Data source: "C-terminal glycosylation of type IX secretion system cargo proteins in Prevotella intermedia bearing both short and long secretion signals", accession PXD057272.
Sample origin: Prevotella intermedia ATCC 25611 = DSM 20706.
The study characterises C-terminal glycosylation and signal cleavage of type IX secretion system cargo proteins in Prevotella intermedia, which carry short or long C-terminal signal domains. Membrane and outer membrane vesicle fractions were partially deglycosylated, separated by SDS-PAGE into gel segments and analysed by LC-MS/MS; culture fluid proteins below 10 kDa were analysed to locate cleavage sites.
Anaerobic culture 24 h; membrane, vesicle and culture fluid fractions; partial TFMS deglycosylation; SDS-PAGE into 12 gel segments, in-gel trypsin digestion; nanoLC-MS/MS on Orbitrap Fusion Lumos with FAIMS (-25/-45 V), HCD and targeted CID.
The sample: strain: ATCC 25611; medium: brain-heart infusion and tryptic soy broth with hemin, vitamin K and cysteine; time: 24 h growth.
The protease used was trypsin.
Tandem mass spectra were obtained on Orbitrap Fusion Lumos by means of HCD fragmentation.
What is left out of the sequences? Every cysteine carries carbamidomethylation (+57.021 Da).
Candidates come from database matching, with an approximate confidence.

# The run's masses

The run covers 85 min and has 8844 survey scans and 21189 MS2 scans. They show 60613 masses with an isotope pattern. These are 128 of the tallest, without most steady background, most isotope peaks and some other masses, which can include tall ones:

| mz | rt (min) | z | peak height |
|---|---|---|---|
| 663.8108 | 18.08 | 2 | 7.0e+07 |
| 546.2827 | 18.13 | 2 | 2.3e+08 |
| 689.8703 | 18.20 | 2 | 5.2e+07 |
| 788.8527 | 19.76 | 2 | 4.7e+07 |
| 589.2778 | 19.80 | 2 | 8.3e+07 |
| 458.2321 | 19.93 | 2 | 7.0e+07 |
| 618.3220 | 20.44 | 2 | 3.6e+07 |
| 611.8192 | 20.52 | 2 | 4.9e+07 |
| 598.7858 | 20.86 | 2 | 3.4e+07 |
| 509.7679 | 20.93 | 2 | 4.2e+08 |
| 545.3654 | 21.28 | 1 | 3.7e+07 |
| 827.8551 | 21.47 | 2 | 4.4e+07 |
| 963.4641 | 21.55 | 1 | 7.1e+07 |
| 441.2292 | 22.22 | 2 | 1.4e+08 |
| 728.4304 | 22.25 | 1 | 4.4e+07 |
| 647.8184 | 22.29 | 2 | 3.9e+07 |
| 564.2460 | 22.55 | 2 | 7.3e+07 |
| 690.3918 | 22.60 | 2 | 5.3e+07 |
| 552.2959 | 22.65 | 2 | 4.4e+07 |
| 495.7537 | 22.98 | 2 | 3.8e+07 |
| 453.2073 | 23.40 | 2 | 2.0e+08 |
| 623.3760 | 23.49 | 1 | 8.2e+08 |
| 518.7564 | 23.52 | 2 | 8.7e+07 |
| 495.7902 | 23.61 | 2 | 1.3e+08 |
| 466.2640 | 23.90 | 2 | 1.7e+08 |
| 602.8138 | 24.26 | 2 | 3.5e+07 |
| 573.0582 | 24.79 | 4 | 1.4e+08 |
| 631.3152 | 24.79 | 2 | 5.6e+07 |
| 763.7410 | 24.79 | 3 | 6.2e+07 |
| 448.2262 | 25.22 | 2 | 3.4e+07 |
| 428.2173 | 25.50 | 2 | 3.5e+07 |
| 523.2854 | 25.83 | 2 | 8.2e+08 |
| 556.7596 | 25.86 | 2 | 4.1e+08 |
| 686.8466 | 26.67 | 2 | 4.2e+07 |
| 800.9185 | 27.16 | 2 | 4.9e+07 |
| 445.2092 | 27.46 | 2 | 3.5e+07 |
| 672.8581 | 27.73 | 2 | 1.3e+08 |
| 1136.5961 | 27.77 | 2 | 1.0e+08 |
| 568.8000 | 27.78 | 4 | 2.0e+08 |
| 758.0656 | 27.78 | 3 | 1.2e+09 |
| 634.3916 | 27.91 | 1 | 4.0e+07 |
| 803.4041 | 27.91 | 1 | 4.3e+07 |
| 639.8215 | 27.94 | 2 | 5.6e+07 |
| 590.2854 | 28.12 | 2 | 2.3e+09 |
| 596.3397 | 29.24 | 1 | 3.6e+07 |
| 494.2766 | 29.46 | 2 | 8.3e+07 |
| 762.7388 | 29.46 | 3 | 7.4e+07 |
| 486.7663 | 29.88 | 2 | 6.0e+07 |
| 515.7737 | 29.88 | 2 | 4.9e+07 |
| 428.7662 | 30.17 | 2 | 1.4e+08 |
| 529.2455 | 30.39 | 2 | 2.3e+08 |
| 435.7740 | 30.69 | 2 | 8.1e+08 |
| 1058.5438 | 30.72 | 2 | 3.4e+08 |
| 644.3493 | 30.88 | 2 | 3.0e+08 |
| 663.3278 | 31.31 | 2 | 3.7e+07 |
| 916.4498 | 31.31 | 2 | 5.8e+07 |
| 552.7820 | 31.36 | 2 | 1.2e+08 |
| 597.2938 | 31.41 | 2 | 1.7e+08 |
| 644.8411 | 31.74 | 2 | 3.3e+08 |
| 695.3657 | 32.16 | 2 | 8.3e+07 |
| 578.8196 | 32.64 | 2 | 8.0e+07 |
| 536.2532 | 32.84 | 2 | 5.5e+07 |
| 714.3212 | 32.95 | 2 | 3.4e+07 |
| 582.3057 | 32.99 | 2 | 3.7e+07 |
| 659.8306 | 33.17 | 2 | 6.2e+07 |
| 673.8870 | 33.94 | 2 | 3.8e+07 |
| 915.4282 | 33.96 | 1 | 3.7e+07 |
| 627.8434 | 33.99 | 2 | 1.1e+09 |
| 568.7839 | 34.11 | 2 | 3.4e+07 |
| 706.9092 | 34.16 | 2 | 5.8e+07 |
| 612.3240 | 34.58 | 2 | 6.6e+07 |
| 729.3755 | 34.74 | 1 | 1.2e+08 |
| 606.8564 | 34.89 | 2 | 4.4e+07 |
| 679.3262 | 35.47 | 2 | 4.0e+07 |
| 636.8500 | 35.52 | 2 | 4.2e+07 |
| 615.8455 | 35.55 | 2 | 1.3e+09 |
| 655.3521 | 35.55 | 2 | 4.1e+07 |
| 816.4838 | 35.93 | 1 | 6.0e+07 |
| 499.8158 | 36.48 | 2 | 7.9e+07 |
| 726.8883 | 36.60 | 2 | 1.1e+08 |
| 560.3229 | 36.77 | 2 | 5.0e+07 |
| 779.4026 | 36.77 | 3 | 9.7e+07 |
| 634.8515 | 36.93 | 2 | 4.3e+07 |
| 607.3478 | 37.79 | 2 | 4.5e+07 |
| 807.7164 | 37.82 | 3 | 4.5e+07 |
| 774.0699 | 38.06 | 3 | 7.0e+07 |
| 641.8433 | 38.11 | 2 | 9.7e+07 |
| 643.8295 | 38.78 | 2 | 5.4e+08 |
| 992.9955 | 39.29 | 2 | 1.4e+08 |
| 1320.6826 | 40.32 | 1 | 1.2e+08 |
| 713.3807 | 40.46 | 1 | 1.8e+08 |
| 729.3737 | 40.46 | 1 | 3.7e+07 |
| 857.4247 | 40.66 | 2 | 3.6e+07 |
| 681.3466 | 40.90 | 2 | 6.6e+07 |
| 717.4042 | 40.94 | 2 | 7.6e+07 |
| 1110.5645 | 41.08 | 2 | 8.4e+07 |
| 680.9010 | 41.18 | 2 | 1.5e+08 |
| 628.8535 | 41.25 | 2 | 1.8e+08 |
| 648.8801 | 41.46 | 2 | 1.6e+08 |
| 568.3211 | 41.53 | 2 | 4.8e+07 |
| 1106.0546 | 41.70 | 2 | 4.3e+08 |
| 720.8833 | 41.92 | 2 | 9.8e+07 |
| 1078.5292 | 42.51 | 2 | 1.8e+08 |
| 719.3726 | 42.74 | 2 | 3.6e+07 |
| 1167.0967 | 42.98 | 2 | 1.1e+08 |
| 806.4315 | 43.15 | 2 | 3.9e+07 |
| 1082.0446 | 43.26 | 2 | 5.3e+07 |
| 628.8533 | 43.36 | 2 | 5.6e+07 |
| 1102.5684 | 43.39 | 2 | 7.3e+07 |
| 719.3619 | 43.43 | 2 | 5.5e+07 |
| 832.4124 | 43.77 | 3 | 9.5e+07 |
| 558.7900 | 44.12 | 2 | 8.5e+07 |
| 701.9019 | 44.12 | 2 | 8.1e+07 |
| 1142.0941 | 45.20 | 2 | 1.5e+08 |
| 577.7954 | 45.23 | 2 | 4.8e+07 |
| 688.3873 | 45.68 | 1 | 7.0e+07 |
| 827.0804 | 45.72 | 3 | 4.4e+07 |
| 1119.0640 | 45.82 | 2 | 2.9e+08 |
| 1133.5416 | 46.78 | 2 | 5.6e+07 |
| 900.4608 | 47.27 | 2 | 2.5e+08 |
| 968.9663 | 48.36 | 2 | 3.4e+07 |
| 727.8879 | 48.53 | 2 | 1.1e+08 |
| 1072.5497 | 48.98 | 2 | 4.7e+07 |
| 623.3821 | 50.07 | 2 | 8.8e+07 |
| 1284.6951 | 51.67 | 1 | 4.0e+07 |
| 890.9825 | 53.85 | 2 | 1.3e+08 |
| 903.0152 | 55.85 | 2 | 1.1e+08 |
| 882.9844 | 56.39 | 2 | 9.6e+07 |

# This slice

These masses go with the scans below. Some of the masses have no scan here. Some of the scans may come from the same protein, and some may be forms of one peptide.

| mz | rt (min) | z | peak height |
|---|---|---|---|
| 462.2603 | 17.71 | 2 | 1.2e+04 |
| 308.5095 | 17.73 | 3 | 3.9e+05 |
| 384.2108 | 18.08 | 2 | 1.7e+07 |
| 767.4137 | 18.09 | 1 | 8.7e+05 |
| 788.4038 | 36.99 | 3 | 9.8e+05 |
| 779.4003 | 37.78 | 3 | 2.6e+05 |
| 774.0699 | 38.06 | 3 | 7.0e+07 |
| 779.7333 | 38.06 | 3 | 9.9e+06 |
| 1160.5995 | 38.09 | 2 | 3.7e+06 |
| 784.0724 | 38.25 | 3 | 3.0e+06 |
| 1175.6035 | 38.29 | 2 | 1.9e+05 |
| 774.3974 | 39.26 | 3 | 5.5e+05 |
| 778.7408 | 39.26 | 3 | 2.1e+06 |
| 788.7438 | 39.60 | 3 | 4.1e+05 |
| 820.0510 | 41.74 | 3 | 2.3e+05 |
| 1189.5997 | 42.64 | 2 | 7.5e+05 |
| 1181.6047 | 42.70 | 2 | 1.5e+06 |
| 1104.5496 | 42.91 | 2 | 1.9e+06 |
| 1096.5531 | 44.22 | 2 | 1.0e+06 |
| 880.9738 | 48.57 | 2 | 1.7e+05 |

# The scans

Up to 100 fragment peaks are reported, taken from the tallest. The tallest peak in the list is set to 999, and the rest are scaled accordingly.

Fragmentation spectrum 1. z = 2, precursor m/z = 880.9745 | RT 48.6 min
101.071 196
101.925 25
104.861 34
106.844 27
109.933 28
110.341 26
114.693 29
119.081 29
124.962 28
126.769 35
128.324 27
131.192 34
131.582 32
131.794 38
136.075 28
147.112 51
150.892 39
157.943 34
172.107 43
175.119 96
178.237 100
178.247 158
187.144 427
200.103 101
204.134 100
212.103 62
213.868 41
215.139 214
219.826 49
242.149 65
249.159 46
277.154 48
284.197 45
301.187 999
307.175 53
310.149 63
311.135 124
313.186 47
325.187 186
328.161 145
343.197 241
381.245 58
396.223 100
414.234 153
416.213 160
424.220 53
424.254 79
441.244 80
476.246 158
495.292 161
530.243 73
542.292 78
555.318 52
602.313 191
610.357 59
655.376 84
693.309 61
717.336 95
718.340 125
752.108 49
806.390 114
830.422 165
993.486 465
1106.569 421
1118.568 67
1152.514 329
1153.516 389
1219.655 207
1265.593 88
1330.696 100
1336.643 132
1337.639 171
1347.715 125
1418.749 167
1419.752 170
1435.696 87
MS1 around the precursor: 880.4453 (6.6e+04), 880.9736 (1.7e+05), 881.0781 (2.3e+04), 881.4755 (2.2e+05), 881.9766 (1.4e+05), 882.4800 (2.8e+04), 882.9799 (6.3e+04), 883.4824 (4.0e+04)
Assignments: 147.11 (y(1) +K), 204.13 (y(2) +G), 301.19 (y(3) +P), 416.21 (y(4) +D), 602.31 (y(6) +SV), 717.34 (y(7) +D), 830.42 (y(8) +L), 993.49 (y(9) +Y), 1106.57 (y(10) +L), 1219.66 (y(11) +L), 1347.72 (y(12) +Q), 1418.75 (y(13) +A), 215.14 (b(2) +TL), 343.20 (b(3) +Q), 414.23 (b(4) +A), 542.29 (b(5) +Q), 655.38 (b(6) +L), 1330.70 (y(12)-17), 325.19 (b(3)-18), 396.22 (b(4)-18), 187.14 (a(2)), 172.11 (internal-QA-28), 200.10 (internal-QA), 242.15 (internal-LQ), 249.16 (internal-LY-28), 277.15 (internal-LY), 313.19 (internal-LQA), 328.16 (internal-QAQ), 441.24 (internal-LQAQ), 101.07 (immonium Q), 136.08 (immonium Y), 1419.75 (y(13) isotope)
Best hit: TLQAQLLYLDSVDPGK, very strong, 99%

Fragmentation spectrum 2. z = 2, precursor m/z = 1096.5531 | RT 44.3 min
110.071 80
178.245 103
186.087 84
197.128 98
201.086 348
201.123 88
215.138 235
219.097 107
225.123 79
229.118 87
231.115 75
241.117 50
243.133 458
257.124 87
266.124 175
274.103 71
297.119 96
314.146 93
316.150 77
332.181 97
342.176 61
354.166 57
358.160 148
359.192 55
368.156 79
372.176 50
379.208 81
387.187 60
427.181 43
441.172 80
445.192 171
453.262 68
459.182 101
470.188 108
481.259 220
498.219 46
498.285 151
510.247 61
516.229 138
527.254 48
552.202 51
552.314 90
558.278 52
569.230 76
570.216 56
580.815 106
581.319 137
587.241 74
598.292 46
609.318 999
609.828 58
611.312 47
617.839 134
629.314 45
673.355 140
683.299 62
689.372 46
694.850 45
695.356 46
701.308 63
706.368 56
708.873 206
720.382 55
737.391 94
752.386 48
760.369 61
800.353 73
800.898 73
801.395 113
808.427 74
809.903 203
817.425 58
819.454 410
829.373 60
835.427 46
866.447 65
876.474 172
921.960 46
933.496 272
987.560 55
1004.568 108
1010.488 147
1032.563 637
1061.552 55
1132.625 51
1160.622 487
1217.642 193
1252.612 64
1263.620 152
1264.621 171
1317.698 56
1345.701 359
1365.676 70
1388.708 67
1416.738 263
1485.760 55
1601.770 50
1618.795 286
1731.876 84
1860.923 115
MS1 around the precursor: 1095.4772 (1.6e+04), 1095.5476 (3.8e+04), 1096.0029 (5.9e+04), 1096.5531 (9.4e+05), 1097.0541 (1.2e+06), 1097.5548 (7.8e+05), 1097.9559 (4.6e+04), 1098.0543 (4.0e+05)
Assignments: 219.10 (y(2) +EA), 332.18 (y(3) +I), 231.12 (b(2) +VM), 481.26 (b(4) +IH), 609.32 (b(5) +Q), 706.37 (b(6) +P), 819.45 (b(7) +L), 876.47 (b(8) +G), 933.50 (b(9) +G), 1032.56 (b(10) +V), 1160.62 (b(11) +Q), 580.82 (b(11)(2+)), 1217.64 (b(12) +G), 1345.70 (b(13) +Q), 673.36 (b(13)(2+)), 1416.74 (b(14) +A), 708.87 (b(14)(2+)), 752.39 (b(15)(2+) +S), 1618.80 (b(16) +D), 809.90 (b(16)(2+)), 1731.88 (b(17) +I), 866.45 (b(17)(2+)), 1860.92 (b(18) +E), 201.09 (y(2)-18), 1485.76 (b(15)-18), 1601.77 (b(16)-17), 800.90 (b(16)-18(2+)), 801.40 (b(16)-17(2+)), 921.96 (b(18)-18(2+)), 453.26 (a(4)), 581.32 (a(5)), 1004.57 (a(10)), 1132.63 (a(11)), 1317.70 (a(13)), 186.09 (internal-QG), 201.12 (internal-DI-28), 215.14 (internal-IE-28), 225.12 (internal-IE-18), 229.12 (internal-DI), 243.13 (internal-IE), 257.12 (internal-GQA), 266.12 (internal-HQ), 274.10 (internal-ASD), 314.15 (internal-QGQ), 316.15 (internal-SDI), 342.18 (internal-GGVQ), 354.17 (internal-EIE-18), 358.16 (internal-DIE), 372.18 (internal-EIE), 379.21 (internal-IHQ), 387.19 (internal-ASDI), 445.19 (internal-SDIE), 510.25 (internal-MIHQ), 552.31 (internal-PLGGVQ), 110.07 (immonium H)
Best hit: VMIHQPLGGVQGQASDIEIEA, very strong, 99%

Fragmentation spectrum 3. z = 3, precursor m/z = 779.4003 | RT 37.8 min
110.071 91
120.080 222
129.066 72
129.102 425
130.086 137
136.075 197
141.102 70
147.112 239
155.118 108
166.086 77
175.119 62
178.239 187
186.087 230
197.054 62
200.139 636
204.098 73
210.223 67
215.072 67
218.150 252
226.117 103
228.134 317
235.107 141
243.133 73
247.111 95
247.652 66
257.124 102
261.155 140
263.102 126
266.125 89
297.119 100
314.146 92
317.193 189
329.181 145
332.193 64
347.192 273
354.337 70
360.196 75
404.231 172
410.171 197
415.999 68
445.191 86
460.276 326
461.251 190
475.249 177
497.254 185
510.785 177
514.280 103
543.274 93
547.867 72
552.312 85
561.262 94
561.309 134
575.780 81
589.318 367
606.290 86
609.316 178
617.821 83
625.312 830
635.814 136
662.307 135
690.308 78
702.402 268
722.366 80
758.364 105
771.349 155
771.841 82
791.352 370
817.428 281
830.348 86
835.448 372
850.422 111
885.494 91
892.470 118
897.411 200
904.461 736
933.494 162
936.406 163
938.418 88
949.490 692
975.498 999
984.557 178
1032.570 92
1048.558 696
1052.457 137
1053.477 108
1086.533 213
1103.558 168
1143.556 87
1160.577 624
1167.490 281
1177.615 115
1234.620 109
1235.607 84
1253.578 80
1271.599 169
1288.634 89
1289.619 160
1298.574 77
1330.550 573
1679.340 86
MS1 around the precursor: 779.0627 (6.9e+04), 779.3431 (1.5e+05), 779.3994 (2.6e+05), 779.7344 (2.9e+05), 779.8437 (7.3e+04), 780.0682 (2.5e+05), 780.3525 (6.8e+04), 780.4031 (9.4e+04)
Assignments: 147.11 (y(1) +K), 218.15 (y(2) +A), 347.19 (y(3) +E), 460.28 (y(4) +I), 589.32 (y(5) +E), 702.40 (y(6) +I), 817.43 (y(7) +D), 904.46 (y(8) +S), 975.50 (y(9) +A), 1103.56 (y(10) +Q), 1160.58 (y(11) +G), 1288.63 (y(12) +Q), 247.11 (b(2) +VM(ox)), 360.20 (b(3) +I), 497.25 (b(4) +H), 625.31 (b(5) +Q), 722.37 (b(6) +P), 835.45 (b(7) +L), 892.47 (b(8) +G), 949.49 (b(9) +G), 475.25 (b(9)(2+)), 1048.56 (b(10) +V), 129.10 (y(1)-18), 130.09 (y(1)-17), 200.14 (y(2)-18), 329.18 (y(3)-18), 1086.53 (y(10)-17), 543.27 (y(10)-18(2+)), 1143.56 (y(11)-17), 1271.60 (y(12)-17), 635.81 (y(12)-18(2+)), 561.31 (b(5)-64), 885.49 (b(9)-64), 984.56 (b(10)-64), 186.09 (internal-QG), 226.12 (internal-QP), 243.13 (internal-IE), 257.12 (internal-GQA), 266.13 (internal-HQ), 314.15 (internal-QGQ), 445.19 (internal-SDIE), 552.31 (internal-PLGGVQ), 110.07 (immonium H)
Best hit: VM(ox)IHQPLGGVQGQASDIEIEAK, very strong, 99%
Probably co-isolated: NIYDNFTEEDAAR, charge 2, m/z 779.34; its peaks: 175.12 (y(1)), 228.13 (b(2)), 317.19 (y(3)), 561.26 (y(5)), 690.31 (y(6)), 791.35 (y(7)), 938.42 (y(8)), 1052.46 (y(9)), 1167.49 (y(10)), 1330.55 (y(11))

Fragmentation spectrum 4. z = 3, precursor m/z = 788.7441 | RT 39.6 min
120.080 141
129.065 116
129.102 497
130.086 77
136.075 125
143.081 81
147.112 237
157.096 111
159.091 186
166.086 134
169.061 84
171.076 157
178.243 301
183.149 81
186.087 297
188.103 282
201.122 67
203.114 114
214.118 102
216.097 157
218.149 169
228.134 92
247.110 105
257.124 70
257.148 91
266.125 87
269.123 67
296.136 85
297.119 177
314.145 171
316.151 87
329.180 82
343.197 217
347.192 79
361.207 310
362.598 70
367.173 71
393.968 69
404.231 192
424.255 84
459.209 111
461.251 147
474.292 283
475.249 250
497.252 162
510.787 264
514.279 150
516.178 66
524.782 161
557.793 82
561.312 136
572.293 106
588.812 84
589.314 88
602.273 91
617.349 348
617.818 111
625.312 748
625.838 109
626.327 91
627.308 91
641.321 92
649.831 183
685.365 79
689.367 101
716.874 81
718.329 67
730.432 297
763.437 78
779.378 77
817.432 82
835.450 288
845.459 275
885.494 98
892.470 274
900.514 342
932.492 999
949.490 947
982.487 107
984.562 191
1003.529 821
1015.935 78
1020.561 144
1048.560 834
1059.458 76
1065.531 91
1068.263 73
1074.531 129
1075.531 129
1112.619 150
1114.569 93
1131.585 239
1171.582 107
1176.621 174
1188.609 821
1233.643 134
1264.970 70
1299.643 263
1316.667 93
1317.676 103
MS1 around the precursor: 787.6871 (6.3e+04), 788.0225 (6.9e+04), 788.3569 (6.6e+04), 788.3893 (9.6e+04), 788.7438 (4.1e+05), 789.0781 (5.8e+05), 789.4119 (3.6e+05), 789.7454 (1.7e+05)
Relative to scan 3, the neutral mass is about 28.03 Da heavier. The peaks in common include scan 3's b(5), b(7), b(8), b(9), b(9)(2+), b(10), y(1) and y(2). Shifted by that mass: scan 3's y(5) to 617.35, y(6) to 730.43, y(7) to 845.46, y(8) to 932.49, y(9) to 1003.53.
Assignments: 147.11 (y(1) +K), 218.15 (y(2) +A), 361.21 (y(3) +E(me)), 474.29 (y(4) +I), 617.35 (y(5) +E(me)), 730.43 (y(6) +I), 845.46 (y(7) +D), 932.49 (y(8) +S), 1003.53 (y(9) +A), 1131.59 (y(10) +Q), 1188.61 (y(11) +G), 1316.67 (y(12) +Q), 247.11 (b(2) +VM(ox)), 497.25 (b(4) +IH), 625.31 (b(5) +Q), 835.45 (b(7) +PL), 892.47 (b(8) +G), 949.49 (b(9) +G), 475.25 (b(9)(2+)), 1048.56 (b(10) +V), 524.78 (b(10)(2+)), 1176.62 (b(11) +Q), 588.81 (b(11)(2+)), 1233.64 (b(12) +G), 716.87 (b(14)(2+) +QA), 129.10 (y(1)-18), 130.09 (y(1)-17), 201.12 (y(2)-17), 343.20 (y(3)-18), 1114.57 (y(10)-17), 1171.58 (y(11)-17), 1299.64 (y(12)-17), 649.83 (y(12)-18(2+)), 561.31 (b(5)-64), 817.43 (b(7)-18), 885.49 (b(9)-64), 984.56 (b(10)-64), 1112.62 (b(11)-64), 1065.53 (b(20)-17(2+)), 1020.56 (a(10)), 157.10 (internal-GV), 186.09 (internal-QG), 214.12 (internal-GGV), 228.13 (internal-VQ), 257.12 (internal-GQA), 257.15 (internal-IE(me)), 266.13 (internal-HQ), 314.15 (internal-QGQ), 316.15 (internal-SDI), 424.26 (internal-PLGGV), 459.21 (internal-SDIE(me)), 589.31 (b(11)(2+) isotope), 1317.68 (y(12) isotope)
Best hit: VM(ox)IHQPLGGVQGQASDIE(me)IE(me)AK, strong, 90%

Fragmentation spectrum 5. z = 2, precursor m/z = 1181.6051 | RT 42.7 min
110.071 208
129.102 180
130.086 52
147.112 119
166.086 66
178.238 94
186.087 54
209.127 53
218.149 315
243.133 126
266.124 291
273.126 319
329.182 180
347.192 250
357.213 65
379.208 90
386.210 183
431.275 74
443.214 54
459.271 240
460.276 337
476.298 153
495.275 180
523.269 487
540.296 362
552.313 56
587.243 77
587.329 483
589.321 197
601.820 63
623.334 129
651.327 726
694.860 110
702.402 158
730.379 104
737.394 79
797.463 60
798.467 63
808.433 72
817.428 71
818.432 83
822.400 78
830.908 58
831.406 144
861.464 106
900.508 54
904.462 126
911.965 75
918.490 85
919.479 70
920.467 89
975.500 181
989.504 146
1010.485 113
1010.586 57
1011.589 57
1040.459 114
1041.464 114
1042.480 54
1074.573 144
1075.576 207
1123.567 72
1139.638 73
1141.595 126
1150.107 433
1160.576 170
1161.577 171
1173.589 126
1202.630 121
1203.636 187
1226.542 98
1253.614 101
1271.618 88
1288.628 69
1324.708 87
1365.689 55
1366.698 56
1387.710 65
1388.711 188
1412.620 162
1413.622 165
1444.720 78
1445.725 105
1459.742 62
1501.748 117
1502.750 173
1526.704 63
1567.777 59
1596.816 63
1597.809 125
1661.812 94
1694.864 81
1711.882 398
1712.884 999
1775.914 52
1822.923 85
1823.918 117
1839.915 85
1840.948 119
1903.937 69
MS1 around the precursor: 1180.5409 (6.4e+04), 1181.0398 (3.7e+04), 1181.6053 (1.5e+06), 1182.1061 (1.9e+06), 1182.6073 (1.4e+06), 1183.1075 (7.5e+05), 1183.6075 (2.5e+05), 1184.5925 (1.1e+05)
Against scan 3, the neutral mass is about 26.02 Da heavier. Shared peaks include that scan's y(3), y(4), y(5), y(6), y(7), y(8), y(11) and y(12). Moved by the same mass: that scan's b(2) to 273.13, b(3) to 386.21, b(4) to 523.27, b(5) to 651.33, b(7) to 861.46.
Assignments: 147.11 (y(1) +K), 218.15 (y(2) +A), 347.19 (y(3) +E), 460.28 (y(4) +I), 589.32 (y(5) +E), 702.40 (y(6) +I), 817.43 (y(7) +D), 904.46 (y(8) +S), 1160.58 (y(11) +GQA), 1288.63 (y(12) +Q), 1444.72 (y(14) +GV), 1501.75 (y(15) +G), 1711.88 (y(17) +PL), 920.47 (y(18)(2+) +Q), 273.13 (b(2) +(ac)-VM), 386.21 (b(3) +I), 523.27 (b(4) +H), 651.33 (b(5) +Q), 861.46 (b(7) +PL), 918.49 (b(8) +G), 975.50 (b(9) +G), 1074.57 (b(10) +V), 1202.63 (b(11) +Q), 601.82 (b(11)(2+)), 1387.71 (b(13) +GQ), 830.91 (b(16)(2+) +ASD), 129.10 (y(1)-18), 130.09 (y(1)-17), 329.18 (y(3)-18), 1271.62 (y(12)-17), 1596.82 (y(16)-18), 1597.81 (y(16)-17), 1694.86 (y(17)-17), 1822.92 (y(18)-17), 911.97 (y(18)-17(2+)), 822.40 (b(16)-17(2+)), 495.28 (a(4)), 623.33 (a(5)), 186.09 (internal-QG), 243.13 (internal-IE), 266.12 (internal-HQ), 379.21 (internal-IHQ), 443.21 (internal-EIEA), 552.31 (internal-PLGGVQ), 110.07 (immonium H), 1161.58 (y(11) isotope), 1445.73 (y(14) isotope), 1502.75 (y(15) isotope), 1823.92 (y(18)-17 isotope)
Best hit: (ac)-VMIHQPLGGVQGQASDIEIEAK, strong, 85%; alternatively another sequence or form, very weak, 15%

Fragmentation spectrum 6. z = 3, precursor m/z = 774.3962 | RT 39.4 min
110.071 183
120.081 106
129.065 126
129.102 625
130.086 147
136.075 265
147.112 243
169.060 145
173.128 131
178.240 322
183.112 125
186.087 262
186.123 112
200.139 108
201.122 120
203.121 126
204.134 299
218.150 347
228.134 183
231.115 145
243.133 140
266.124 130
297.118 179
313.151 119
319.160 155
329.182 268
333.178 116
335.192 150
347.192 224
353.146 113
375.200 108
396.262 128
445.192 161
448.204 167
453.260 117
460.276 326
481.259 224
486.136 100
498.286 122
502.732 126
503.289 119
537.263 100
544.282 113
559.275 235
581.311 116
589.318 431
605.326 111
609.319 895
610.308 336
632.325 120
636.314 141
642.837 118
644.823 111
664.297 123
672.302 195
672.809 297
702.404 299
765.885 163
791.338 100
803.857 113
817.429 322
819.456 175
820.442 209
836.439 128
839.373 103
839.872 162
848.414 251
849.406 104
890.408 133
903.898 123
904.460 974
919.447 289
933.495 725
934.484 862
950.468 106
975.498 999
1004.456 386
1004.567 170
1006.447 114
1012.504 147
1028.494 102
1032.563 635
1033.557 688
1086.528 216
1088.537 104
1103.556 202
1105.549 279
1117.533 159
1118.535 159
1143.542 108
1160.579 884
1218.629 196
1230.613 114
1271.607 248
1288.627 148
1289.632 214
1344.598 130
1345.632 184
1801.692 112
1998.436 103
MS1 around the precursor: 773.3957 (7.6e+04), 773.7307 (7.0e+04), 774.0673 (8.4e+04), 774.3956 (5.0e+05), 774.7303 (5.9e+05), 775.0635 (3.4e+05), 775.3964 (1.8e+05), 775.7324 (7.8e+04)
Assignments: 147.11 (y(1) +K), 218.15 (y(2) +A), 347.19 (y(3) +E), 460.28 (y(4) +I), 589.32 (y(5) +E), 702.40 (y(6) +I), 817.43 (y(7) +D), 904.46 (y(8) +S), 975.50 (y(9) +A), 1103.56 (y(10) +Q), 1160.58 (y(11) +G), 1289.63 (y(12) +Q(deam)), 231.12 (b(2) +VM), 481.26 (b(4) +IH), 609.32 (b(5) +Q), 819.46 (b(7) +PL), 933.50 (b(9) +GG), 1032.56 (b(10) +V), 581.31 (b(11)(2+) +Q(deam)), 1218.63 (b(12) +G), 129.10 (y(1)-18), 130.09 (y(1)-17), 200.14 (y(2)-18), 201.12 (y(2)-17), 329.18 (y(3)-18), 1086.53 (y(10)-17), 1143.54 (y(11)-17), 1271.61 (y(12)-18), 636.31 (y(12)-18(2+)), 203.12 (a(2)), 1004.57 (a(10)), 186.09 (internal-GQ), 228.13 (internal-LGG), 243.13 (internal-IE), 266.12 (internal-HQ), 445.19 (internal-SDIE), 110.07 (immonium H)
Best hit: VMIHQPLGGVQ(deam)GQASDIEIEAK, weak, 45%; alternatively VMIHQ(deam)PLGGVQGQASDIEIEAK, very weak, 20%; alternatively another sequence or form, very weak, 35%
The site of the modification is ambiguous.

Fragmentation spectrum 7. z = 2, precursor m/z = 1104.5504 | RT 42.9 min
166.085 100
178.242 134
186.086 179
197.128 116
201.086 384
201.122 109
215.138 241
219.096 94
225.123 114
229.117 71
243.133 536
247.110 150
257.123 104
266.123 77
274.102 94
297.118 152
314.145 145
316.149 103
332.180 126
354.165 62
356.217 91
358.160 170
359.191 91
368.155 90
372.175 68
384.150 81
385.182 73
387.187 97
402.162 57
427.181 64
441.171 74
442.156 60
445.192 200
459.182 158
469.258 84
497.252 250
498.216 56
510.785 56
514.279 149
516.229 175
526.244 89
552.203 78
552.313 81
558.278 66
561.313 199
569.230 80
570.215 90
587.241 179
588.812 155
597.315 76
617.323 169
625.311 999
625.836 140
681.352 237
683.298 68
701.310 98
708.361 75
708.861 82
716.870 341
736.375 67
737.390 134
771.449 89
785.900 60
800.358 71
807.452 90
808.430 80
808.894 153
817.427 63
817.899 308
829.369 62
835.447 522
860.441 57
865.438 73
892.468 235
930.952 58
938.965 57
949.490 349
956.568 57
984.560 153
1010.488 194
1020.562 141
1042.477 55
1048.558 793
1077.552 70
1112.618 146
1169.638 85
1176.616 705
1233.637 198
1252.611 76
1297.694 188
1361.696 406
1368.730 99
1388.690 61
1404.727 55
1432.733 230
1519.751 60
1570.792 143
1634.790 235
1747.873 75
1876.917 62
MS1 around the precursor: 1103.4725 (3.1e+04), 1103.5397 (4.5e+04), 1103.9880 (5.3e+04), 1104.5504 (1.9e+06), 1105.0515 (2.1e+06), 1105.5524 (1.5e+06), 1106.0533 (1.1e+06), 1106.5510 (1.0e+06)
Compared with scan 2, the neutral mass is about 15.99 Da heavier. The peaks in common include that scan's y(2) and y(3). Moved by the same mass: scan 2's b(2) to 247.11, b(4) to 497.25, b(5) to 625.31, b(7) to 835.45, b(8) to 892.47.
Assignments: 219.10 (y(2) +EA), 332.18 (y(3) +I), 247.11 (b(2) +VM(ox)), 497.25 (b(4) +IH), 625.31 (b(5) +Q), 835.45 (b(7) +PL), 892.47 (b(8) +G), 949.49 (b(9) +G), 1048.56 (b(10) +V), 1176.62 (b(11) +Q), 588.81 (b(11)(2+)), 1233.64 (b(12) +G), 617.32 (b(12)(2+)), 1361.70 (b(13) +Q), 681.35 (b(13)(2+)), 1432.73 (b(14) +A), 716.87 (b(14)(2+)), 1519.75 (b(15) +S), 1634.79 (b(16) +D), 817.90 (b(16)(2+)), 1747.87 (b(17) +I), 1876.92 (b(18) +E), 938.97 (b(18)(2+)), 201.09 (y(2)-18), 561.31 (b(5)-64), 771.45 (b(7)-64), 984.56 (b(10)-64), 1112.62 (b(11)-64), 1169.64 (b(12)-64), 1297.69 (b(13)-64), 1368.73 (b(14)-64), 708.36 (b(14)-17(2+)), 1570.79 (b(16)-64), 808.89 (b(16)-18(2+)), 865.44 (b(17)-18(2+)), 469.26 (a(4)), 597.32 (a(5)), 807.45 (a(7)), 1020.56 (a(10)), 186.09 (internal-QG), 201.12 (internal-DI-28), 215.14 (internal-IE-28), 225.12 (internal-IE-18), 229.12 (internal-DI), 243.13 (internal-IE), 257.12 (internal-GQA), 266.12 (internal-HQ), 274.10 (internal-ASD), 314.15 (internal-QGQ), 316.15 (internal-SDI), 354.17 (internal-EIE-18), 356.22 (internal-IEI), 358.16 (internal-DIE), 372.18 (internal-EIE), 385.18 (internal-QGQA), 387.19 (internal-ASDI), 402.16 (internal-QASD), 445.19 (internal-SDIE), 526.24 (internal-M(ox)IHQ), 552.31 (internal-PLGGVQ), 708.86 (b(14)-17(2+) isotope)
Best hit: VM(ox)IHQPLGGVQGQASDIEIEA, very strong, 98%

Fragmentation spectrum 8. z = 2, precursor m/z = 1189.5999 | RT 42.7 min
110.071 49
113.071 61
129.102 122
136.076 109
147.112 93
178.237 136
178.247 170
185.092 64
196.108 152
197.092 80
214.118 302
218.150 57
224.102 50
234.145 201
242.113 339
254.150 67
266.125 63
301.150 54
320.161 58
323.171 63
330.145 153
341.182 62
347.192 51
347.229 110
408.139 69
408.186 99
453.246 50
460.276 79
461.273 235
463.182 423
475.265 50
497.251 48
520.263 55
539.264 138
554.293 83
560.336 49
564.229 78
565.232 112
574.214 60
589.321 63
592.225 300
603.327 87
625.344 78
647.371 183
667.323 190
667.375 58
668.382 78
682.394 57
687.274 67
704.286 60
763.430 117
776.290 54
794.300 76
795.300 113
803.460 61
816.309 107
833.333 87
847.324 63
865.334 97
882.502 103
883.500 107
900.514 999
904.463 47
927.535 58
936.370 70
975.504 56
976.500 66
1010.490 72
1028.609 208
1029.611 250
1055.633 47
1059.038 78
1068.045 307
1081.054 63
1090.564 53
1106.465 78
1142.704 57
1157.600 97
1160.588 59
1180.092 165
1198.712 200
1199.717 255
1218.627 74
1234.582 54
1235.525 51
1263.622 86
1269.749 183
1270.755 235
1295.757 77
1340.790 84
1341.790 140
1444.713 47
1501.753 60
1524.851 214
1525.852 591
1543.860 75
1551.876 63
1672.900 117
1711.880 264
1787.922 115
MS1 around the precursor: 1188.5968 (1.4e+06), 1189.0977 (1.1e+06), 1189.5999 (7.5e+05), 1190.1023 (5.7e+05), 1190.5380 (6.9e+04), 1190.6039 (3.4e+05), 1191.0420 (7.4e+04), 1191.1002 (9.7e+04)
Assignments: no assignments
Best hit: not identified

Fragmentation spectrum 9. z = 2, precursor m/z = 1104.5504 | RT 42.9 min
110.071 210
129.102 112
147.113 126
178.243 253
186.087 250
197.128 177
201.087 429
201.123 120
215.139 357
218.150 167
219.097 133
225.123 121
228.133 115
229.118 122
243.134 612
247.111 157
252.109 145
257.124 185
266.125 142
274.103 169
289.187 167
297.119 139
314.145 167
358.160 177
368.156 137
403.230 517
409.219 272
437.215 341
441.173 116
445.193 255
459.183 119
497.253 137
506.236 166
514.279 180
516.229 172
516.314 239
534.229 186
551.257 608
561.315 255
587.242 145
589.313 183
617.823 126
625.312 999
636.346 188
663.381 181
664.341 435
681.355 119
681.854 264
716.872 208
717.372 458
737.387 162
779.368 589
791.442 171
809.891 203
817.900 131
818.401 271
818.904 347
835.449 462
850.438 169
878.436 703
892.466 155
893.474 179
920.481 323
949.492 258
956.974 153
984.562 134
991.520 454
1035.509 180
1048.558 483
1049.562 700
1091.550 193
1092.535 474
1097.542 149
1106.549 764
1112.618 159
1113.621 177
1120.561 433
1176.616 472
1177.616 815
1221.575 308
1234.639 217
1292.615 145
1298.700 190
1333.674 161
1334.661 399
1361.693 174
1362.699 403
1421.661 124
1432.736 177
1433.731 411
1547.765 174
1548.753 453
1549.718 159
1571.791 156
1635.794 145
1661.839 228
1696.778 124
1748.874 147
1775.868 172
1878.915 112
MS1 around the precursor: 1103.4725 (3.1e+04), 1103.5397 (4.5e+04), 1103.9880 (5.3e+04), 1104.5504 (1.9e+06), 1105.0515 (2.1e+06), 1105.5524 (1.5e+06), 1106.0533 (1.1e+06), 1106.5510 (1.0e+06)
Same precursor as scan 7 and at about the same time. The peaks in common include scan 7's b(10), b(11), b(13), b(13)(2+), b(14), b(14)(2+), b(16)(2+) and y(2).
Assignments: 219.10 (y(2) +EA), 247.11 (b(2) +VM(ox)), 497.25 (b(4) +IH), 625.31 (b(5) +Q), 835.45 (b(7) +PL), 892.47 (b(8) +G), 949.49 (b(9) +G), 1048.56 (b(10) +V), 1176.62 (b(11) +Q), 1361.69 (b(13) +GQ), 681.36 (b(13)(2+)), 1432.74 (b(14) +A), 716.87 (b(14)(2+)), 817.90 (b(16)(2+) +SD), 201.09 (y(2)-18), 561.32 (b(5)-64), 984.56 (b(10)-64), 1112.62 (b(11)-64), 110.07 (immonium H), 1113.62 (b(11)-64 isotope)
Best hit: VM(ox)IHQPLGGVQGQASDIEIEA, very strong, 98%

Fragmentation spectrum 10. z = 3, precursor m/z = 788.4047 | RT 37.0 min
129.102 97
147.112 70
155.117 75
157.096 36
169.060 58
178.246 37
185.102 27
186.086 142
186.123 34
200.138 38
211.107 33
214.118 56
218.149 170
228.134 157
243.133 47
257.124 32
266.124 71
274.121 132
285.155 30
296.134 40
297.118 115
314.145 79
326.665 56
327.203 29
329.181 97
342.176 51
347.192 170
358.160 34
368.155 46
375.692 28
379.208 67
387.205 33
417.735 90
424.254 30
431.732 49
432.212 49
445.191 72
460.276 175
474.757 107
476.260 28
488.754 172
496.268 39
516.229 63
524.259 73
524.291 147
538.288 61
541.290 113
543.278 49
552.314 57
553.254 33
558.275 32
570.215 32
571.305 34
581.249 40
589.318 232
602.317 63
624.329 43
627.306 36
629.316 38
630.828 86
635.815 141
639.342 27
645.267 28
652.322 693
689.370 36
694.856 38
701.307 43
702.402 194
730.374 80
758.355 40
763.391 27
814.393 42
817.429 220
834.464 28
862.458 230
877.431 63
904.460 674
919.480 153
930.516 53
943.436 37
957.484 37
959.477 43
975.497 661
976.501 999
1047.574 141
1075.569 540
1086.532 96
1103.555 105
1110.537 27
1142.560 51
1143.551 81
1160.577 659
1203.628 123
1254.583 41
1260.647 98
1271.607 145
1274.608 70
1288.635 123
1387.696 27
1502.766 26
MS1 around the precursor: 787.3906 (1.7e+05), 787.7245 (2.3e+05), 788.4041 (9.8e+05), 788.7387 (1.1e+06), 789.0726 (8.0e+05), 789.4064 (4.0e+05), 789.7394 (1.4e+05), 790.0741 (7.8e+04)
Relative to scan 5, this peptide measures about 1.00 Da heavier. Recurring here: that scan's y(3), y(4), y(5), y(6), y(7), y(8), y(11) and y(12). Moved by the same mass: scan 5's b(2) to 274.12, b(3) to 387.21, b(4) to 524.26, b(5) to 652.32, b(7) to 862.46.
Assignments: 147.11 (y(1) +K), 218.15 (y(2) +A), 347.19 (y(3) +E), 460.28 (y(4) +I), 589.32 (y(5) +E), 702.40 (y(6) +I), 817.43 (y(7) +D), 904.46 (y(8) +S), 975.50 (y(9) +A), 1103.56 (y(10) +Q), 1160.58 (y(11) +G), 1288.64 (y(12) +Q), 1387.70 (y(13) +V), 274.12 (b(2) +(carb)-VM), 387.21 (b(3) +I), 524.26 (b(4) +H), 652.32 (b(5) +Q), 326.67 (b(5)(2+)), 862.46 (b(7) +PL), 431.73 (b(7)(2+)), 919.48 (b(8) +G), 976.50 (b(9) +G), 488.75 (b(9)(2+)), 1075.57 (b(10) +V), 538.29 (b(10)(2+)), 1203.63 (b(11) +Q), 602.32 (b(11)(2+)), 1260.65 (b(12) +G), 630.83 (b(12)(2+)), 694.86 (b(13)(2+) +Q), 730.37 (b(14)(2+) +A), 129.10 (y(1)-18), 200.14 (y(2)-18), 329.18 (y(3)-18), 571.31 (y(5)-18), 957.48 (y(9)-18), 1086.53 (y(10)-17), 543.28 (y(10)-18(2+)), 1142.56 (y(11)-18), 1143.55 (y(11)-17), 1271.61 (y(12)-17), 635.82 (y(12)-18(2+)), 959.48 (b(9)-17), 496.27 (a(4)), 624.33 (a(5)), 834.46 (a(7)), 1047.57 (a(10)), 157.10 (internal-GV), 186.09 (internal-QG), 214.12 (internal-GGV), 228.13 (internal-VQ), 243.13 (internal-IE), 257.12 (internal-GQA), 266.12 (internal-HQ), 285.16 (internal-GVQ), 314.15 (internal-QGQ), 327.20 (internal-LGGV), 342.18 (internal-GGVQ), 358.16 (internal-DIE), 379.21 (internal-IHQ), 424.25 (internal-PLGGV), 445.19 (internal-SDIE), 476.26 (internal-IHQP), 552.31 (internal-PLGGVQ)
Best hit: (carb)-VMIHQPLGGVQGQASDIEIEAK, strong, 85%; alternatively another sequence or form, very weak, 15%

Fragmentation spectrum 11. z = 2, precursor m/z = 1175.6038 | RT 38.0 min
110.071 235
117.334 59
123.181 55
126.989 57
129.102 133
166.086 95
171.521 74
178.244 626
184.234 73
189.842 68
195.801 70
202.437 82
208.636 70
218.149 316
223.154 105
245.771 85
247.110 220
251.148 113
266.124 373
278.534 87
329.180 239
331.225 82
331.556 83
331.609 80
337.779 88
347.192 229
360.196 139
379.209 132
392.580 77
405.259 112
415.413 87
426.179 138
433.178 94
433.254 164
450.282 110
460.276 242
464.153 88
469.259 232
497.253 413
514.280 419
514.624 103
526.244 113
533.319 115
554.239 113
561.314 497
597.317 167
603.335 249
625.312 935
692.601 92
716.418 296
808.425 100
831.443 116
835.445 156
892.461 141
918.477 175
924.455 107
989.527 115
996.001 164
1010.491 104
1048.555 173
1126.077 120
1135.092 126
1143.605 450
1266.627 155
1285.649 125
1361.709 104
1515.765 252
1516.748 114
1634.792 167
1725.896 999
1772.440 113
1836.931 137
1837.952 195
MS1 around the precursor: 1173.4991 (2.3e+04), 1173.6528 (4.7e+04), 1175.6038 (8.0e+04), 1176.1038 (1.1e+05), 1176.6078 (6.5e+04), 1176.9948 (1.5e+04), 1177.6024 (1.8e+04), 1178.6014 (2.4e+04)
Relative to scan 4, the neutral mass is about 14.02 Da lighter. Shared peaks include that scan's b(2), b(4), b(5), b(7), b(8), b(10) and y(2). Shifted by that mass: that scan's y(3) to 347.19, y(4) to 460.28, y(5) to 603.34, y(6) to 716.42, y(7) to 831.44.
Assignments: 218.15 (y(2) +AK), 347.19 (y(3) +E), 460.28 (y(4) +I), 603.34 (y(5) +E(me)), 716.42 (y(6) +I), 831.44 (y(7) +D), 918.48 (y(8) +S), 1515.77 (y(15)), 1725.90 (y(17) +PL), 996.00 (y(19)(2+) +HQ), 1126.08 (y(21)(2+) +M(ox)I), 247.11 (b(2) +VM(ox)), 360.20 (b(3) +I), 497.25 (b(4) +H), 625.31 (b(5) +Q), 835.45 (b(7) +PL), 892.46 (b(8) +G), 1048.56 (b(10) +GV), 1361.71 (b(13) +QGQ), 1634.79 (b(16) +ASD), 129.10 (y(1)-18), 329.18 (y(3)-18), 1836.93 (y(18)-17), 433.25 (b(4)-64), 561.31 (b(5)-64), 469.26 (a(4)), 597.32 (a(5)), 1143.61 (precursor-64(2+)), 223.15 (internal-IH-28), 251.15 (internal-IH), 266.12 (internal-HQ), 379.21 (internal-IHQ), 526.24 (internal-M(ox)IHQ), 110.07 (immonium H)
Best hit: VM(ox)IHQPLGGVQGQASDIE(me)IEAK, strong, 90%

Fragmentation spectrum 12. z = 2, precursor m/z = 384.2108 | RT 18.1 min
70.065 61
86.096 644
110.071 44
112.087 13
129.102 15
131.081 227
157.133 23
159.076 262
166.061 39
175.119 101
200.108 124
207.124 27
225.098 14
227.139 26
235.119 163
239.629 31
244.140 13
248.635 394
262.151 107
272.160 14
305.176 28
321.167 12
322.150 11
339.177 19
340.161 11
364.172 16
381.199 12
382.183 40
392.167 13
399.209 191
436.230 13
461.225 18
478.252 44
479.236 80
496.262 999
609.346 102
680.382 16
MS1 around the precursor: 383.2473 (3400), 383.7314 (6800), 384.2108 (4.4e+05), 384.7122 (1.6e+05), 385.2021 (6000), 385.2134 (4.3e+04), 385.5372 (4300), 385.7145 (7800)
Assignments: 175.12 (y(1) +R), 262.15 (y(2) +S), 399.21 (y(3) +H), 496.26 (y(4) +P), 248.64 (y(4)(2+)), 609.35 (y(5) +L), 305.18 (y(5)(2+)), 680.38 (y(6) +A), 159.08 (b(2) +SA), 272.16 (b(3) +L), 244.14 (y(2)-18), 381.20 (y(3)-18), 382.18 (y(3)-17), 478.25 (y(4)-18), 479.24 (y(4)-17), 239.63 (y(4)-18(2+)), 131.08 (a(2)), 207.12 (internal-PH-28), 225.10 (internal-HS), 235.12 (internal-PH), 322.15 (internal-PHS), 70.07 (immonium P), 86.10 (immonium L/I), 110.07 (immonium H), 112.09 (immonium R-17)
Best hit: SALPHSR, very strong, 99%

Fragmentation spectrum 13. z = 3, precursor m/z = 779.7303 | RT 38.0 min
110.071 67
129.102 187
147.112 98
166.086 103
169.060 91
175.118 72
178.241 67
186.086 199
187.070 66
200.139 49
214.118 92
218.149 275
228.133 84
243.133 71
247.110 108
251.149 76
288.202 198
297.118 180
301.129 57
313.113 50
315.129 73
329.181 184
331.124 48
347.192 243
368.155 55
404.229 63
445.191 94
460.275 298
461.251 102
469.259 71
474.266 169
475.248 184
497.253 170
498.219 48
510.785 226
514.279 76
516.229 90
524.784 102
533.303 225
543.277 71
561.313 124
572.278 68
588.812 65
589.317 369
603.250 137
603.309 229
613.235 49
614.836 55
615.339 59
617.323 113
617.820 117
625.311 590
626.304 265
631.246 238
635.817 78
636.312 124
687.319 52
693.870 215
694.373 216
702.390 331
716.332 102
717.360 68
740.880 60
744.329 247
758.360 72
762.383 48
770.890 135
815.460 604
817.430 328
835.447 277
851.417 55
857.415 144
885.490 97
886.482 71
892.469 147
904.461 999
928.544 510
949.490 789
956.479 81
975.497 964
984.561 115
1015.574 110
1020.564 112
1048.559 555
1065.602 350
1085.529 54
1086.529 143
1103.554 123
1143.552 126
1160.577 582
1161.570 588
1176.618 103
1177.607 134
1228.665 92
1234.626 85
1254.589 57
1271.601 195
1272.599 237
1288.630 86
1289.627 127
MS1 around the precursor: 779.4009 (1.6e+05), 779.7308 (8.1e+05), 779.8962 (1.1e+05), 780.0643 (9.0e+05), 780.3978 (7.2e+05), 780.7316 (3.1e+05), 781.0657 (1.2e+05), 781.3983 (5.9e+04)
Assignments: 147.11 (y(1) +K), 218.15 (y(2) +A), 347.19 (y(3) +E), 460.28 (y(4) +I), 589.32 (y(5) +E), 817.43 (y(7) +DI), 904.46 (y(8) +S), 975.50 (y(9) +A), 1103.55 (y(10) +Q), 1160.58 (y(11) +G), 1289.63 (y(12) +Q(deam)), 247.11 (b(2) +VM(ox)), 497.25 (b(4) +IH), 625.31 (b(5) +Q), 835.45 (b(7) +PL), 892.47 (b(8) +G), 949.49 (b(9) +G), 475.25 (b(9)(2+)), 1048.56 (b(10) +V), 524.78 (b(10)(2+)), 1177.61 (b(11) +Q(deam)), 1234.63 (b(12) +G), 617.82 (b(12)(2+)), 717.36 (b(14)(2+) +QA), 129.10 (y(1)-18), 200.14 (y(2)-18), 329.18 (y(3)-18), 1086.53 (y(10)-17), 543.28 (y(10)-18(2+)), 1143.55 (y(11)-17), 572.28 (y(11)-17(2+)), 1271.60 (y(12)-18), 1272.60 (y(12)-17), 636.31 (y(12)-18(2+)), 561.31 (b(5)-64), 885.49 (b(9)-64), 984.56 (b(10)-64), 469.26 (a(4)), 1020.56 (a(10)), 186.09 (internal-GQ), 187.07 (internal-Q(deam)G), 214.12 (internal-GGV), 228.13 (internal-LGG), 243.13 (internal-IE), 251.15 (internal-IH), 315.13 (internal-Q(deam)GQ), 445.19 (internal-SDIE), 110.07 (immonium H)
Best hit: VM(ox)IHQPLGGVQ(deam)GQASDIEIEAK, very weak, 35%; alternatively VM(ox)IHQPLGGVQGQASDIEIEAK via the M+1 peak, very weak, 20%; alternatively VM(ox)IHQPLGGVQGQ(deam)ASDIEIEAK, very weak, 20%; alternatively another sequence or form, very weak, 25%

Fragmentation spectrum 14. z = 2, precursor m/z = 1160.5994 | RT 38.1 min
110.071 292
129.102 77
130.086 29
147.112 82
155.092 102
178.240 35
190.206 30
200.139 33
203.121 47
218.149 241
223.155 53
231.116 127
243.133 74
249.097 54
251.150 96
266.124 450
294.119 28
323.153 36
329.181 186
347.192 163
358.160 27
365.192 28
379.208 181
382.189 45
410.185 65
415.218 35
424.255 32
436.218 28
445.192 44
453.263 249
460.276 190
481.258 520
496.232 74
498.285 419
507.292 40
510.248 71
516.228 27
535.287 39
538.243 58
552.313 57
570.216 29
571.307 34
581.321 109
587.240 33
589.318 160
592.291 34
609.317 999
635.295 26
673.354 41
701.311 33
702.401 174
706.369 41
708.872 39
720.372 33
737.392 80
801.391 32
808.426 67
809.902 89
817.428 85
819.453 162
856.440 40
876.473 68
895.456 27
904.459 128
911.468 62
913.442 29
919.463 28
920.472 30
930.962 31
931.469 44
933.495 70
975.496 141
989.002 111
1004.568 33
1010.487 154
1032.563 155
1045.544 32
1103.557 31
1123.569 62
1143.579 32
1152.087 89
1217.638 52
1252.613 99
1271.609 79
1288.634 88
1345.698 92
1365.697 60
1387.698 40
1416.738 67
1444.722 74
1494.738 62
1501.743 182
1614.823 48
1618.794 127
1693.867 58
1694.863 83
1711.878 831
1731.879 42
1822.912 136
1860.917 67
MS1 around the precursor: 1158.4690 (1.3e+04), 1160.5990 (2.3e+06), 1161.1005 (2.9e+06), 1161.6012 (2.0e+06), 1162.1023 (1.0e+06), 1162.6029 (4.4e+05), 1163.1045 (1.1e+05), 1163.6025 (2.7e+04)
Relative to scan 3, the neutral mass is about 15.99 Da lighter. The peaks in common include scan 3's y(4), y(5), y(6), y(7), y(8), y(9), y(10) and y(12). Shifted by that mass: scan 3's b(2) to 231.12, b(4) to 481.26, b(5) to 609.32, b(6) to 706.37, b(7) to 819.45.
Assignments: 147.11 (y(1) +K), 218.15 (y(2) +A), 347.19 (y(3) +E), 460.28 (y(4) +I), 589.32 (y(5) +E), 702.40 (y(6) +I), 817.43 (y(7) +D), 904.46 (y(8) +S), 975.50 (y(9) +A), 1103.56 (y(10) +Q), 1288.63 (y(12) +QG), 1387.70 (y(13) +V), 1444.72 (y(14) +G), 1501.74 (y(15) +G), 1614.82 (y(16) +L), 1711.88 (y(17) +P), 856.44 (y(17)(2+)), 920.47 (y(18)(2+) +Q), 989.00 (y(19)(2+) +H), 1045.54 (y(20)(2+) +I), 231.12 (b(2) +VM), 481.26 (b(4) +IH), 609.32 (b(5) +Q), 706.37 (b(6) +P), 819.45 (b(7) +L), 876.47 (b(8) +G), 933.50 (b(9) +G), 1032.56 (b(10) +V), 1217.64 (b(12) +QG), 1345.70 (b(13) +Q), 673.35 (b(13)(2+)), 1416.74 (b(14) +A), 708.87 (b(14)(2+)), 1618.79 (b(16) +SD), 809.90 (b(16)(2+)), 1731.88 (b(17) +I), 1860.92 (b(18) +E), 930.96 (b(18)(2+)), 129.10 (y(1)-18), 130.09 (y(1)-17), 200.14 (y(2)-18), 329.18 (y(3)-18), 571.31 (y(5)-18), 1271.61 (y(12)-17), 1693.87 (y(17)-18), 1694.86 (y(17)-17), 1822.91 (y(18)-17), 911.47 (y(18)-18(2+)), 592.29 (b(5)-17), 801.39 (b(16)-17(2+)), 203.12 (a(2)), 453.26 (a(4)), 581.32 (a(5)), 1004.57 (a(10)), 1152.09 (precursor-17(2+)), 223.16 (internal-IH-28), 243.13 (internal-IE), 251.15 (internal-IH), 266.12 (internal-HQ), 358.16 (internal-DIE), 379.21 (internal-IHQ), 382.19 (internal-MIH), 424.26 (internal-PLGGV), 445.19 (internal-SDIE), 510.25 (internal-MIHQ), 552.31 (internal-PLGGVQ), 110.07 (immonium H), 931.47 (b(18)(2+) isotope)
Best hit: VMIHQPLGGVQGQASDIEIEAK, very strong, 99%

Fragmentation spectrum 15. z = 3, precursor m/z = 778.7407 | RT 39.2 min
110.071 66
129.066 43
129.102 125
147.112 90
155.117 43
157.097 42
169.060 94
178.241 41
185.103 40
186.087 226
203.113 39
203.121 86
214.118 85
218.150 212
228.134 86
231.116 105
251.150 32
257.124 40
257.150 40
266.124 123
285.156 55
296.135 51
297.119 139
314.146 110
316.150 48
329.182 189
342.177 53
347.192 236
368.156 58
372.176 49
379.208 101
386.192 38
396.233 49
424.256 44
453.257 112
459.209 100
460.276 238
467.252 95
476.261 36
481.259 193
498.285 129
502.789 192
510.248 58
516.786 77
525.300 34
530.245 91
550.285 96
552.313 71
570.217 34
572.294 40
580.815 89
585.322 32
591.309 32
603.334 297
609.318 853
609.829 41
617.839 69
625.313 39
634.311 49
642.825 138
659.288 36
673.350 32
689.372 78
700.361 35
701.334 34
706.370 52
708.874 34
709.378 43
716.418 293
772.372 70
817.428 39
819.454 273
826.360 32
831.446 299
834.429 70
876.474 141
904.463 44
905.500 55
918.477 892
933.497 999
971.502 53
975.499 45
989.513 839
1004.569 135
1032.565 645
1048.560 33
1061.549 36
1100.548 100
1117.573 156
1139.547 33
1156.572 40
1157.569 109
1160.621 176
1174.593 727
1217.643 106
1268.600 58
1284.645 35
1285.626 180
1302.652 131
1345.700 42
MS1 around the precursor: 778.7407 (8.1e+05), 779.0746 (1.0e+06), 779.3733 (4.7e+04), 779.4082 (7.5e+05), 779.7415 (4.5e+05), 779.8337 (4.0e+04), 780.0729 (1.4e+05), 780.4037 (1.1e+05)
Relative to scan 14, the neutral mass is about 14.02 Da heavier. The peaks in common include that scan's b(12), b(13), b(13)(2+), b(14)(2+), y(1), y(2), y(3) and y(4). Moved by the same mass: that scan's y(5) to 603.33, y(6) to 716.42, y(7) to 831.45, y(8) to 918.48, y(9) to 989.51.
Assignments: 147.11 (y(1) +K), 218.15 (y(2) +A), 347.19 (y(3) +E), 460.28 (y(4) +I), 603.33 (y(5) +E(me)), 716.42 (y(6) +I), 831.45 (y(7) +D), 918.48 (y(8) +S), 989.51 (y(9) +A), 1117.57 (y(10) +Q), 1174.59 (y(11) +G), 1302.65 (y(12) +Q), 231.12 (b(2) +VM), 481.26 (b(4) +IH), 609.32 (b(5) +Q), 706.37 (b(6) +P), 819.45 (b(7) +L), 876.47 (b(8) +G), 933.50 (b(9) +G), 467.25 (b(9)(2+)), 1032.57 (b(10) +V), 516.79 (b(10)(2+)), 1160.62 (b(11) +Q), 580.82 (b(11)(2+)), 1217.64 (b(12) +G), 1345.70 (b(13) +Q), 673.35 (b(13)(2+)), 708.87 (b(14)(2+) +A), 129.10 (y(1)-18), 329.18 (y(3)-18), 585.32 (y(5)-18), 971.50 (y(9)-18), 1100.55 (y(10)-17), 550.29 (y(10)-18(2+)), 1156.57 (y(11)-18), 1157.57 (y(11)-17), 1284.65 (y(12)-18), 1285.63 (y(12)-17), 642.83 (y(12)-18(2+)), 591.31 (b(5)-18), 700.36 (b(14)-17(2+)), 203.12 (a(2)), 905.50 (a(9)), 1004.57 (a(10)), 157.10 (internal-GV), 186.09 (internal-QG), 214.12 (internal-GGV), 228.13 (internal-VQ), 251.15 (internal-IH), 257.12 (internal-GQA), 257.15 (internal-IE(me)), 266.12 (internal-HQ), 285.16 (internal-GVQ), 314.15 (internal-QGQ), 316.15 (internal-SDI), 342.18 (internal-GGVQ), 372.18 (internal-DIE(me)), 379.21 (internal-IHQ), 386.19 (internal-E(me)IE), 424.26 (internal-PLGGV), 459.21 (internal-SDIE(me)), 476.26 (internal-IHQP), 510.25 (internal-MIHQ), 552.31 (internal-PLGGVQ), 110.07 (immonium H), 709.38 (b(14)(2+) isotope)
Best hit: VMIHQPLGGVQGQASDIE(me)IEAK, strong, 90%

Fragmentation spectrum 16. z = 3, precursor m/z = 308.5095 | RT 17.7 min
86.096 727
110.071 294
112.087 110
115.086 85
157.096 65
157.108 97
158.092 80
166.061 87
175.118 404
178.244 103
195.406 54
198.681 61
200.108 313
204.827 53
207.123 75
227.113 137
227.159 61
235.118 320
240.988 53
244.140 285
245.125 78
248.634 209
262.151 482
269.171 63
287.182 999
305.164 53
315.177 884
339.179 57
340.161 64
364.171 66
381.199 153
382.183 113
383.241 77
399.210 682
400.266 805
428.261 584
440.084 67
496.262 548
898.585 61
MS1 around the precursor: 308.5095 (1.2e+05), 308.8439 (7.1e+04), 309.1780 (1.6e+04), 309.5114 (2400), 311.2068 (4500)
Against scan 12, this peptide measures about 156.10 Da heavier. The peaks in common include that scan's y(1), y(2), y(3), y(4) and y(4)(2+). Shifted by that mass: scan 12's b(2) to 315.18 (b(3) here), b(3) to 428.26 (b(4) here).
Assignments: 175.12 (y(1) +R), 262.15 (y(2) +S), 399.21 (y(3) +H), 200.11 (y(3)(2+)), 496.26 (y(4) +P), 248.63 (y(4)(2+)), 244.14 (b(2) +RS), 315.18 (b(3) +A), 158.09 (b(3)(2+)), 428.26 (b(4) +L), 157.11 (y(1)-18), 245.13 (y(2)-17), 381.20 (y(3)-18), 382.18 (y(3)-17), 227.11 (b(2)-17), 287.18 (a(3)), 400.27 (a(4)), 207.12 (internal-PH-28), 235.12 (internal-PH), 86.10 (immonium L/I), 110.07 (immonium H), 112.09 (immonium R-17)
Best hit: RSALPHSR, very strong, 99%

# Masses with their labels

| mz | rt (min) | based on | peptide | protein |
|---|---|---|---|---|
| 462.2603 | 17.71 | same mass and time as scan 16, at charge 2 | RSALPHSR | clpP |
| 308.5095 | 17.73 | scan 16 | RSALPHSR | clpP |
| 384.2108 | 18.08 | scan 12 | SALPHSR | clpP |
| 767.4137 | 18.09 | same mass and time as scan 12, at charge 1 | SALPHSR | clpP |
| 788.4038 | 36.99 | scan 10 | (carb)-VMIHQPLGGVQGQASDIEIEAK | clpP |
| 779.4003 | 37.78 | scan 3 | VM(ox)IHQPLGGVQGQASDIEIEAK | clpP |
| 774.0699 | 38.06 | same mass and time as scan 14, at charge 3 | VMIHQPLGGVQGQASDIEIEAK | clpP |
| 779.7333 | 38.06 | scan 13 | VM(ox)IHQPLGGVQ(deam)GQASDIEIEAK (only a guess) | clpP, if the peptide is right |
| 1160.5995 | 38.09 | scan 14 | VMIHQPLGGVQGQASDIEIEAK | clpP |
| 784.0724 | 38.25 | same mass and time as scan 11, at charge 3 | VM(ox)IHQPLGGVQGQASDIE(me)IEAK | clpP |
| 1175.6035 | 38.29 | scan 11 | VM(ox)IHQPLGGVQGQASDIE(me)IEAK | clpP |
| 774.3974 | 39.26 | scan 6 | VMIHQPLGGVQ(deam)GQASDIEIEAK (only a guess) | clpP, if the peptide is right |
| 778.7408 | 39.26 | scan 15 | VMIHQPLGGVQGQASDIE(me)IEAK | clpP |
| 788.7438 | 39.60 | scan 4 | VM(ox)IHQPLGGVQGQASDIE(me)IE(me)AK | clpP |
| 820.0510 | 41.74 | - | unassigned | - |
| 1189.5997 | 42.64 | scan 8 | unassigned | - |
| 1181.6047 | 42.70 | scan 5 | (ac)-VMIHQPLGGVQGQASDIEIEAK | clpP |
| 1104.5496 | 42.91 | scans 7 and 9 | VM(ox)IHQPLGGVQGQASDIEIEA | clpP |
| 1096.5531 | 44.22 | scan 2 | VMIHQPLGGVQGQASDIEIEA | clpP |
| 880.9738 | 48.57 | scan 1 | TLQAQLLYLDSVDPGK | clpP |

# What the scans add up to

- Scans 1, 2, 3, 4, 5, 7, 9, 10, 11, 12, 14, 15 and 16: 5 peptides of ATP-dependent Clp protease proteolytic subunit (clpP, A0A1P8JMP6). These scans cover residues 70-85 and 139-168 of its 221 residues. Scans 6 and 13 may belong here too.